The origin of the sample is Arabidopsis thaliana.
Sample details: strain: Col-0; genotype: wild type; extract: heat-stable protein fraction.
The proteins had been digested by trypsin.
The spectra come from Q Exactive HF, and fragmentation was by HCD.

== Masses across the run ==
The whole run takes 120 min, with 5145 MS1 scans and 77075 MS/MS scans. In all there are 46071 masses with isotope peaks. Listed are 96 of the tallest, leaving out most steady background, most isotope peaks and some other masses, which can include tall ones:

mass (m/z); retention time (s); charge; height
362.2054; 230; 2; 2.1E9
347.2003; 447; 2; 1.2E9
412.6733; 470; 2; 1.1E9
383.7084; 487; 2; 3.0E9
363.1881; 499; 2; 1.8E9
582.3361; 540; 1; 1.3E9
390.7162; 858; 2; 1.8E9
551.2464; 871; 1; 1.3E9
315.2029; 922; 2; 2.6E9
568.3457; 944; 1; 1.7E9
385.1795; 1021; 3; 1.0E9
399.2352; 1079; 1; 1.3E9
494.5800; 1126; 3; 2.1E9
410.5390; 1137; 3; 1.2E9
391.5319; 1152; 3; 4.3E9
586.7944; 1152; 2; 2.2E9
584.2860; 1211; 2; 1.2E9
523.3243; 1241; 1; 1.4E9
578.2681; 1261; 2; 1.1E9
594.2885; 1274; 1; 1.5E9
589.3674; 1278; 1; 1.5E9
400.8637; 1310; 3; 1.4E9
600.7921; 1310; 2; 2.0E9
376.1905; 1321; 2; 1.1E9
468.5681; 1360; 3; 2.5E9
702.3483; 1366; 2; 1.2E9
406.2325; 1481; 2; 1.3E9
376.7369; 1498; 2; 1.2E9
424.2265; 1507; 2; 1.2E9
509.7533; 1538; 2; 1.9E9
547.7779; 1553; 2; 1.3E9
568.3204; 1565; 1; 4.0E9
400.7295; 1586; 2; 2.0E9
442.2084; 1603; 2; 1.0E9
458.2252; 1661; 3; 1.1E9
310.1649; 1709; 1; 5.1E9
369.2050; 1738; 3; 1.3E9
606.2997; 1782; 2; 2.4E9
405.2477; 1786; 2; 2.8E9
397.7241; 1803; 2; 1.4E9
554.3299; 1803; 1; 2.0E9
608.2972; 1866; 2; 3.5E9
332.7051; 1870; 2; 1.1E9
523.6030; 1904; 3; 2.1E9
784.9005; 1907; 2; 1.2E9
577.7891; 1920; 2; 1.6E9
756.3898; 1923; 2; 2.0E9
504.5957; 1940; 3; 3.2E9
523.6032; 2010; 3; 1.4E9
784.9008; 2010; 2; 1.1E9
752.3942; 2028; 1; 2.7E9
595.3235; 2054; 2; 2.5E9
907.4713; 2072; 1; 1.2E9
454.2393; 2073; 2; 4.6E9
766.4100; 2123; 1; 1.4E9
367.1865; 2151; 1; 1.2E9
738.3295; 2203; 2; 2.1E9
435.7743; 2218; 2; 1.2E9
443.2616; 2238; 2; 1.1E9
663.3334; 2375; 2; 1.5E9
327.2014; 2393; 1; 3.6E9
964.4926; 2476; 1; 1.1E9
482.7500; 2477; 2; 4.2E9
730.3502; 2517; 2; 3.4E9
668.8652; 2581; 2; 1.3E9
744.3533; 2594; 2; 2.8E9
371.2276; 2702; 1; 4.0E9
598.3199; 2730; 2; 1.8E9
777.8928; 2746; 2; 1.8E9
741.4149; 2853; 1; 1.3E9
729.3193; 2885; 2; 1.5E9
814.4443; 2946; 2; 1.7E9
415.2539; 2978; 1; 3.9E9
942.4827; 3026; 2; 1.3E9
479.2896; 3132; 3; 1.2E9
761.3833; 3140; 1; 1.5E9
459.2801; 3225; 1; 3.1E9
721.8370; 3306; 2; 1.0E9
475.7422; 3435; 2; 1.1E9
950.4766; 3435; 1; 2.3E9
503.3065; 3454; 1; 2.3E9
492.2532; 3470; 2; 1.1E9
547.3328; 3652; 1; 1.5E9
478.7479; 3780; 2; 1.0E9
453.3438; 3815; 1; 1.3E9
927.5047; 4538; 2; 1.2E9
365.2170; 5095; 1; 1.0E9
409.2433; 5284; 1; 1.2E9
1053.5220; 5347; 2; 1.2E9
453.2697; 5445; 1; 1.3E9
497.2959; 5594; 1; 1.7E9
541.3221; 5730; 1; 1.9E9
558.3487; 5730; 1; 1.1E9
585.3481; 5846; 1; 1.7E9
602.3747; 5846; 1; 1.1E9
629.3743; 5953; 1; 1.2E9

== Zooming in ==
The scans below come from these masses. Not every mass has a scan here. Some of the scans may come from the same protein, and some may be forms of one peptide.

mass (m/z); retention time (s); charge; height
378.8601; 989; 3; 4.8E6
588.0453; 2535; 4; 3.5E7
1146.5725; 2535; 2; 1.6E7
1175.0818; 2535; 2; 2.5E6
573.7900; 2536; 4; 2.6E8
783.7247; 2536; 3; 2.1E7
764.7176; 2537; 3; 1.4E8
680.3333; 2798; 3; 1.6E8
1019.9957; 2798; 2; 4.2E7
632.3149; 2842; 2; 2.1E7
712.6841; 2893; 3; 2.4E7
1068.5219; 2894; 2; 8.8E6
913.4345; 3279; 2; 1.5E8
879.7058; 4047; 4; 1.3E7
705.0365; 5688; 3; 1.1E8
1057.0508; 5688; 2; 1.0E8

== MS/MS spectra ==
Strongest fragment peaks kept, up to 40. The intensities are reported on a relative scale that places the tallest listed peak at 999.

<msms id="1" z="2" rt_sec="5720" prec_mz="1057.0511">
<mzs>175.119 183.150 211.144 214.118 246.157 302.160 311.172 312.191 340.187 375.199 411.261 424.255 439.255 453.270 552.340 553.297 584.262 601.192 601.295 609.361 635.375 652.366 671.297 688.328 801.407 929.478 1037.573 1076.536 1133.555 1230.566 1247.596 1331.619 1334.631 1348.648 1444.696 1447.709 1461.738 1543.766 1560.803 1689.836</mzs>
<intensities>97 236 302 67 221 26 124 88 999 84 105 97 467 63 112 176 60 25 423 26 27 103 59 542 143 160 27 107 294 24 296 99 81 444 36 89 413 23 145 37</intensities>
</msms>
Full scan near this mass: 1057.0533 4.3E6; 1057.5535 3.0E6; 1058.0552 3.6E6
Suggested sequence: (+43.01)-GLPLEVITNGFQISPEEAR, probability 85%
Ion assignments: y1 175.119; y2 246.157; y3 375.199; y5 601.295; y6 688.328; y7 801.407; y8 929.478; y9 1076.536; y10 1133.555; y11 1247.596; y12 1348.648; y13 1461.738; y14 1560.803; y15 1689.836; b2 214.118; b3 311.172; b4 424.255; b5 553.297; b6 652.366; b10 1037.573; y5-NH3 584.262; y6-NH3 671.297; y11-NH3 1230.566; y12-NH3 1331.619; y13-NH3 1444.696; y14-NH3 1543.766; internal LP-CO 183.150; internal LP 211.144; internal PLE 340.187; internal PLEV 439.255; internal LPLE 453.270; internal PLEVI 552.340

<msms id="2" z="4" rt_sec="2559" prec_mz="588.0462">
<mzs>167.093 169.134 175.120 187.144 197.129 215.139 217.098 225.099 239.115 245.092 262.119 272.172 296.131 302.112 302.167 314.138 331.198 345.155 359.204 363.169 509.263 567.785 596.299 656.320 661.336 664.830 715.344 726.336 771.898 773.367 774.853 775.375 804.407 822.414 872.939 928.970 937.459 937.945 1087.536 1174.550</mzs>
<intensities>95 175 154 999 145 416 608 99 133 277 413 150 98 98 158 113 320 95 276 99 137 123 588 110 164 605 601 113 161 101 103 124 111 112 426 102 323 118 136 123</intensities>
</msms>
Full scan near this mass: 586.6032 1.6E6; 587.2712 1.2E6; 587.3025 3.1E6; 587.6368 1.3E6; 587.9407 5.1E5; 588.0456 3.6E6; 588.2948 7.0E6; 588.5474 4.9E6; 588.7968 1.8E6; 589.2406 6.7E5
Suggested sequence: no reliable match

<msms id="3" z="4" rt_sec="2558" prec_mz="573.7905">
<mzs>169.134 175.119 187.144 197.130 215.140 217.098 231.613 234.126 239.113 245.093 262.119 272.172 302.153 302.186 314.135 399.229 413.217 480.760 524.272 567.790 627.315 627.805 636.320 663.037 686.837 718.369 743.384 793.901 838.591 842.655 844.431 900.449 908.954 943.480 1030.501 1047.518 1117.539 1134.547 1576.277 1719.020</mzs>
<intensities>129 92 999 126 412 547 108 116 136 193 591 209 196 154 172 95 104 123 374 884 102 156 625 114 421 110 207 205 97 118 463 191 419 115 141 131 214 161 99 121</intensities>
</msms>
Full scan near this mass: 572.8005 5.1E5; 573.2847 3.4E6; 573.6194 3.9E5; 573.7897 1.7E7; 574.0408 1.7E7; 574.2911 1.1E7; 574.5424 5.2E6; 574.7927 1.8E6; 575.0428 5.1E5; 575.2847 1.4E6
Suggested sequence: FNTLETTLTHSSGPASYGRPR, probability 99%
Ion assignments: y1 175.119; y2 272.172; y9^2+ 480.760; y10 1047.518; y10^2+ 524.272; y11 1134.547; y11^2+ 567.790; y12^2+ 636.320; y13^2+ 686.837; y14^2+ 743.384; y15^2+ 793.901; y16^2+ 844.431; y17^2+ 908.954; b2 262.119; y6-NH3 718.369; y9-NH3 943.480; y10-NH3 1030.501; y11-NH3 1117.539; y12-H2O^2+ 627.315; y12-NH3^2+ 627.805; y17-NH3^2+ 900.449; b2-NH3 245.093; a2 234.126; internal TL-CO 187.144; internal TL-H2O 197.130; internal TL 215.140; internal TH 239.113

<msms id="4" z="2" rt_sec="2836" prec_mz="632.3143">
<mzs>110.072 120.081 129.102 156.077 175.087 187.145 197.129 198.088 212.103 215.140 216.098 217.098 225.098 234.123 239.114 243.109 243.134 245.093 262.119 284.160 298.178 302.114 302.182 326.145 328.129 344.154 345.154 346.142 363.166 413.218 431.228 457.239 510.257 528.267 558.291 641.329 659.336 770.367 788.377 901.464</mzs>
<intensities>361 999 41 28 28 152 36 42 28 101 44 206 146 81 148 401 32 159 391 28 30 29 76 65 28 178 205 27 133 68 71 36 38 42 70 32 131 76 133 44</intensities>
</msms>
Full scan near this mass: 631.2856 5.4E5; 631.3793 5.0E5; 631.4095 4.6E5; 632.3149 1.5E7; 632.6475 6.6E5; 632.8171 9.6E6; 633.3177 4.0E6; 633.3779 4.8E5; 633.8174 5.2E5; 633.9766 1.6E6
Suggested sequence: FNTLETTLTHS, probability 99%
Ion assignments: y2 243.109; y3 344.154; y4 457.239; y5 558.291; y6 659.336; y7 788.377; y8 901.464; b2 262.119; b3 363.166; y2-H2O 225.098; y3-H2O 326.145; y6-H2O 641.329; y7-H2O 770.367; b2-NH3 245.093; b3-H2O 345.154; b3-NH3 346.142; a2 234.123; internal TL-CO 187.145; internal TL-H2O 197.129; internal NT-H2O 198.088; internal TL 215.140; internal NT 216.098; internal TH 239.114; internal LE 243.134; immonium H 110.072; immonium F 120.081

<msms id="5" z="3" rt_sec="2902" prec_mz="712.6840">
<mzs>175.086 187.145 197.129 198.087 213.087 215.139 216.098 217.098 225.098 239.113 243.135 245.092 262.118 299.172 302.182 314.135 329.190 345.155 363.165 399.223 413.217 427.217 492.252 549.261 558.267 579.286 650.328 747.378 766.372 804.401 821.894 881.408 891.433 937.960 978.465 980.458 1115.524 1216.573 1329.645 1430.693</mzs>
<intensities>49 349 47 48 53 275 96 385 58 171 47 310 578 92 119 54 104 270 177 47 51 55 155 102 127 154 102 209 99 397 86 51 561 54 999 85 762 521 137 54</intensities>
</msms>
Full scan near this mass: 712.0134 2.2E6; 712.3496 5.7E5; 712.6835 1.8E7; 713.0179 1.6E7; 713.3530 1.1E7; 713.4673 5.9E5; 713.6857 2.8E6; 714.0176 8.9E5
Compared with scan 3, this peptide measures about 156.10 Da lighter. Shared peaks include scan 3's b2. Shifted by that mass, divided by the ion's charge: that scan's y10 to 891.433 (y9 here), y11 to 978.465 (y10 here), y12^2+ to 558.267 (y11^2+ here), y16^2+ to 766.372 (y15^2+ here).
Suggested sequence: FNTLETTLTHSSGPASYGRP, probability 99%
Ion assignments: y3 329.190; y4 492.252; y5 579.286; y6 650.328; y7 747.378; y8 804.401; y9 891.433; y10 978.465; y11 1115.524; y11^2+ 558.267; y12 1216.573; y13 1329.645; y14 1430.693; y15^2+ 766.372; y18^2+ 937.960; b2 262.118; b3 363.165; y11-H2O^2+ 549.261; y16-H2O^2+ 821.894; b2-NH3 245.092; b3-H2O 345.155; internal TL-CO 187.145; internal TL-H2O 197.129; internal NT-H2O 198.087; internal TL 215.139; internal NT 216.098; internal HS 225.098; internal TH 239.113; internal LE 243.135

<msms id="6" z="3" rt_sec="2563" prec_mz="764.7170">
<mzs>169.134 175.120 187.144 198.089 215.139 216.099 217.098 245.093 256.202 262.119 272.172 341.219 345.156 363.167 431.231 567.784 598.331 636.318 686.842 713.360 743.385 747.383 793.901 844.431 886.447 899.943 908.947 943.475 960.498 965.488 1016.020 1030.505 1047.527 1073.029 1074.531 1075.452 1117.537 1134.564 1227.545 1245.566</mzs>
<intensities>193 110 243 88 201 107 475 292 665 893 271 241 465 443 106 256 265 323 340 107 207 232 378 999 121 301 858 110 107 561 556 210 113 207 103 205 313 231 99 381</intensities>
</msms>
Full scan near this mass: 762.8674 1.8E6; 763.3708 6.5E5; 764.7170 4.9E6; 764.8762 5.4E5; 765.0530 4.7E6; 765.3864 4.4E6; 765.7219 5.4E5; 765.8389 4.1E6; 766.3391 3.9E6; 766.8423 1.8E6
The same neutral mass as scan 3, in a different charge state and at about the same time. Recurring here: that scan's y11, y11^2+, y12^2+, y13^2+, y14^2+, y15^2+, y16^2+ and y17^2+.
Suggested sequence: FNTLETTLTHSSGPASYGRPR, probability 99%
Ion assignments: y1 175.120; y2 272.172; y9 960.498; y10 1047.527; y11 1134.564; y11^2+ 567.784; y12^2+ 636.318; y13^2+ 686.842; y14^2+ 743.385; y15^2+ 793.901; y16^2+ 844.431; y17^2+ 908.947; y18^2+ 965.488; y19^2+ 1016.020; y20^2+ 1073.029; b2 262.119; b3 363.167; y8-NH3 886.447; y9-NH3 943.475; y10-NH3 1030.505; y11-NH3 1117.537; y17-H2O^2+ 899.943; b2-NH3 245.093; b3-H2O 345.156; internal TL-CO 187.144; internal NT-H2O 198.089; internal TL 215.139; internal NT 216.099

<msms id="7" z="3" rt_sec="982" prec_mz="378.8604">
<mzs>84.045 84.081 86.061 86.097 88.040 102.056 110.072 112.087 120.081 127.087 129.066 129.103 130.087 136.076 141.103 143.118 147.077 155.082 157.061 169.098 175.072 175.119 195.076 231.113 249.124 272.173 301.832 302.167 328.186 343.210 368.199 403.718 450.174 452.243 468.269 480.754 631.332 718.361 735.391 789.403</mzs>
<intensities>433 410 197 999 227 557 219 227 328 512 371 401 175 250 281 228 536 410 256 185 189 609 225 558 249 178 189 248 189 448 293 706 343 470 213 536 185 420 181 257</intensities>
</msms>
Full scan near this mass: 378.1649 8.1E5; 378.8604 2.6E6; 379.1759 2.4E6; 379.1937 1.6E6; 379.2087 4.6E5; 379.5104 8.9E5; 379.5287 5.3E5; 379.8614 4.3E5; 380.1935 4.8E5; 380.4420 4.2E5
Compared with scan 3, the neutral mass is about 1157.57 Da lighter. The peaks in common include that scan's y1, y2 and y9^2+.
Suggested sequence: SSGPASYGRPR, probability 99%
Ion assignments: y1 175.119; y2 272.173; y6 735.391; y6^2+ 368.199; y7^2+ 403.718; y8^2+ 452.243; y8^3+ 301.832; y9^2+ 480.754; b2 175.072; y4-NH3 468.269; y5-NH3 631.332; y6-NH3 718.361; y7-NH3 789.403; b2-H2O 157.061; a2 147.077; immonium R-NH3 112.087; immonium Y 136.076

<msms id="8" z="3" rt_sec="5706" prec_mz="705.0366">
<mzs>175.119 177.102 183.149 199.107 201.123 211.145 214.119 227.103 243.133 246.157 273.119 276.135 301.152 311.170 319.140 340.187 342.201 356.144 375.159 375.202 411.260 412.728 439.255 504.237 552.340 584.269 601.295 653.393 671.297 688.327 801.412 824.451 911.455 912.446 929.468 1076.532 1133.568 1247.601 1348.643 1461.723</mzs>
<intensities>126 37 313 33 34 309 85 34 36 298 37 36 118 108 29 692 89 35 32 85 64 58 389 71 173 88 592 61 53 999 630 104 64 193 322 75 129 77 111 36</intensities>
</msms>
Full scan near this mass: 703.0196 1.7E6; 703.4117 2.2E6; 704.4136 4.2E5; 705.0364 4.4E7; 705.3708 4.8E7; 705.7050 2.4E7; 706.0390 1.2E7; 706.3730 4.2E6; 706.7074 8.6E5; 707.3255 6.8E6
The same neutral mass as scan 1, in a different charge state and at about the same time. The peaks in common include scan 1's y6, y7, y8, y9, y10, y11, y12 and y13.
Suggested sequence: (+43.01)-GLPLEVITNGFQISPEEAR, probability 80%
Ion assignments: y1 175.119; y2 246.157; y3 375.202; y4 504.237; y5 601.295; y5^2+ 301.152; y6 688.327; y7 801.412; y8 929.468; y9 1076.532; y10 1133.568; y11 1247.601; y12 1348.643; y13 1461.723; b2 214.119; b3 311.170; y5-NH3 584.269; y6-NH3 671.297; y8-H2O 911.455; y8-NH3 912.446; internal LP-CO 183.149; internal PE-CO 199.107; internal IS 201.123; internal LP 211.145; internal PE 227.103; internal LE 243.133; internal TNG 273.119; internal FQ 276.135; internal NGF 319.140; internal PLE 340.187; internal LEV 342.201; internal PEE 356.144; internal PLEV 439.255; internal PLEVI 552.340

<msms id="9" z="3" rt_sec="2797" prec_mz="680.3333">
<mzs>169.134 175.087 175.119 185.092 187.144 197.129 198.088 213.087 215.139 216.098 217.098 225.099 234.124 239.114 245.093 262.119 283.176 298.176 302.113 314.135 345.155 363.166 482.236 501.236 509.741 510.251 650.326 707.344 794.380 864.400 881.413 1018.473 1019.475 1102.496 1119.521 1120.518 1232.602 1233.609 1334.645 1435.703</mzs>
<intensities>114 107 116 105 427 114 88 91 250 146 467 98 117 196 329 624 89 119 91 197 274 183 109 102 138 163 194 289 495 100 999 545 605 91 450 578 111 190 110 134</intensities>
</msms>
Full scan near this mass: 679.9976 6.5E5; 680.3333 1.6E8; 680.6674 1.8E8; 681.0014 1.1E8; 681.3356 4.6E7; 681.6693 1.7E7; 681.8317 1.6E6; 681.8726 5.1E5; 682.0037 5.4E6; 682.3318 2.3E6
Compared with scan 5, the neutral mass is about 97.05 Da lighter. Recurring here: that scan's b2 and b3. Moved by the same mass: scan 5's y5 to 482.236 (y4 here), y7 to 650.326 (y6 here), y8 to 707.344 (y7 here), y9 to 794.380 (y8 here), y10 to 881.413 (y9 here).
Suggested sequence: FNTLETTLTHSSGPASYGR, probability 99%
Ion assignments: y1 175.119; y4 482.236; y6 650.326; y7 707.344; y8 794.380; y9 881.413; y10 1018.473; y10^2+ 509.741; y11 1119.521; y12 1232.602; b2 262.119; b3 363.166; y11-NH3 1102.496; b2-NH3 245.093; b3-H2O 345.155; a2 234.124; internal TL-CO 187.144; internal TL-H2O 197.129; internal NT-H2O 198.088; internal TL 215.139; internal NT 216.098; internal HS 225.099; internal TH 239.114; y10 isotope 1019.475; y11 isotope 1120.518

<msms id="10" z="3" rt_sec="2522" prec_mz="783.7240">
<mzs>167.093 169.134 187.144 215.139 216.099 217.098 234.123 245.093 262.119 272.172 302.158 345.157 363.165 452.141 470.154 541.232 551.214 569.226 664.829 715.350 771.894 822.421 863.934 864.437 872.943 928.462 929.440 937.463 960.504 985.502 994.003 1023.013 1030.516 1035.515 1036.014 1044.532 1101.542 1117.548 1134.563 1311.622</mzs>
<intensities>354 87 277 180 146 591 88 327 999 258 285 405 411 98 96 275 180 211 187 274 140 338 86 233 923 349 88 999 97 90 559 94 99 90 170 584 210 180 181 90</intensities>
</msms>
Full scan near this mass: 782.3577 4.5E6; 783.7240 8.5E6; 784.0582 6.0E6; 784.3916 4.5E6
Against scan 3, the neutral mass is about 57.02 Da heavier. Shared peaks include that scan's b2, y2 and y11. Shifted by that mass, divided by the ion's charge: scan 3's y12^2+ to 664.829, y13^2+ to 715.350, y14^2+ to 771.894, y15^2+ to 822.421, y16^2+ to 872.943.
Suggested sequence: FNTLETTLTH(+57.02)SSGPASYGRPR, probability 90%
Ion assignments: y2 272.172; y9 960.504; y11 1134.563; y12^2+ 664.829; y13^2+ 715.350; y14^2+ 771.894; y15^2+ 822.421; y16^2+ 872.943; y17^2+ 937.463; y18^2+ 994.003; y19^2+ 1044.532; y20^2+ 1101.542; b2 262.119; b3 363.165; y10-NH3 1030.516; y11-NH3 1117.548; y12-NH3 1311.622; y16-H2O^2+ 863.934; y16-NH3^2+ 864.437; y17-H2O^2+ 928.462; y18-NH3^2+ 985.502; y19-H2O^2+ 1035.515; y19-NH3^2+ 1036.014; b2-NH3 245.093; b3-H2O 345.157; a2 234.123; internal TL-CO 187.144; internal TL 215.139; internal NT 216.099

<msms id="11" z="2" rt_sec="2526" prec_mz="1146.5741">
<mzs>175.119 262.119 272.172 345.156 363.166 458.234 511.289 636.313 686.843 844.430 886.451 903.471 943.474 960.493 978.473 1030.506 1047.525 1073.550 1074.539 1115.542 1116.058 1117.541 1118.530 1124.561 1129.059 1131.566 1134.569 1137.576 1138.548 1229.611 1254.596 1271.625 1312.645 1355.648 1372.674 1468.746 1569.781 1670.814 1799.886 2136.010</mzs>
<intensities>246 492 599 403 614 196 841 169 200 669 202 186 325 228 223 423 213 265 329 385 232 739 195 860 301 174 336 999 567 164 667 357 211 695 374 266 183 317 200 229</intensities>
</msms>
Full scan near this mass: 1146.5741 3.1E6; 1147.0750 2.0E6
The same neutral mass as scan 3, in a different charge state. The peaks in common include scan 3's b2, y1, y2, y10, y11, y12^2+, y13^2+ and y16^2+.
Suggested sequence: FNTLETTLTHSSGPASYGRPR, probability 99%
Ion assignments: y1 175.119; y2 272.172; y9 960.493; y10 1047.525; y11 1134.569; y12 1271.625; y12^2+ 636.313; y13 1372.674; y13^2+ 686.843; y16^2+ 844.430; b2 262.119; b3 363.166; y8-NH3 886.451; y9-NH3 943.474; y10-NH3 1030.506; y11-NH3 1117.541; y12-NH3 1254.596; y13-NH3 1355.648; y15-NH3 1569.781; y16-NH3 1670.814; b3-H2O 345.156; parent-H2O^2+ 1137.576

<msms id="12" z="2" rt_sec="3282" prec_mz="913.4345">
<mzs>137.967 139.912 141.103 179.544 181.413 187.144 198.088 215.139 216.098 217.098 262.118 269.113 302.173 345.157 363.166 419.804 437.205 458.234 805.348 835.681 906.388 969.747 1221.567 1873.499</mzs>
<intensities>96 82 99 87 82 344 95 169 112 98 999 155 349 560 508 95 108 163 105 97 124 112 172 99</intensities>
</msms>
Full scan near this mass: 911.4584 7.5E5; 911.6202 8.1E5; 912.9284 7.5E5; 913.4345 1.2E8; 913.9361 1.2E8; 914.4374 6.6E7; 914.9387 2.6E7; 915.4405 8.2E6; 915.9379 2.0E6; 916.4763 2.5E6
Relative to scan 9, this peptide measures about 213.12 Da lighter. Recurring here: scan 9's b2 and b3. Moved by the same mass: scan 9's y4 to 269.113 (y2 here), y6 to 437.205 (y4 here), y10 to 805.348 (y8 here), y11 to 906.388 (y9 here).
Suggested sequence: FNTLETTLTHSSGPASY, probability 90%
Ion assignments: y2 269.113; y4 437.205; y8 805.348; y9 906.388; y12 1221.567; b2 262.118; b3 363.166; b3-H2O 345.157; b4-H2O 458.234; internal TL-CO 187.144; internal NT-H2O 198.088; internal TL 215.139; internal NT 216.098

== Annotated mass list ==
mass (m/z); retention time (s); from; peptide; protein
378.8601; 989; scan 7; SSGPASYGRPR; CRA1
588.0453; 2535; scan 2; unknown; -
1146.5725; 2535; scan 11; FNTLETTLTHSSGPASYGRPR; CRA1
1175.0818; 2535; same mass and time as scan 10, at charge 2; FNTLETTLTH(+57.02)SSGPASYGRPR; CRA1
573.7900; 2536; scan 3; FNTLETTLTHSSGPASYGRPR; CRA1
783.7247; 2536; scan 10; FNTLETTLTH(+57.02)SSGPASYGRPR; CRA1
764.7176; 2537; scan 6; FNTLETTLTHSSGPASYGRPR; CRA1
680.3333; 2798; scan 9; FNTLETTLTHSSGPASYGR; CRA1
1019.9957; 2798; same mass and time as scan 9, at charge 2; FNTLETTLTHSSGPASYGR; CRA1
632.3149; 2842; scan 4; FNTLETTLTHS; CRA1
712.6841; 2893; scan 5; FNTLETTLTHSSGPASYGRP; CRA1
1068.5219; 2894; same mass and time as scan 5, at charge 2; FNTLETTLTHSSGPASYGRP; CRA1
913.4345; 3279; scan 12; FNTLETTLTHSSGPASY; CRA1
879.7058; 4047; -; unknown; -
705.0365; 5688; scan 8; (+43.01)-GLPLEVITNGFQISPEEAR (uncertain); CRA1, if the peptide is right
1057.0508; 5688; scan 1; (+43.01)-GLPLEVITNGFQISPEEAR; CRA1

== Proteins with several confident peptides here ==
- Scans 1, 3, 4, 5, 6, 7, 9, 10, 11 and 12: 7 peptides of 12S seed storage protein CRA1 (CRA1, P15455). These scans cover residues 426-444 and 448-468 of its 472 residues. Scan 8 may belong here too.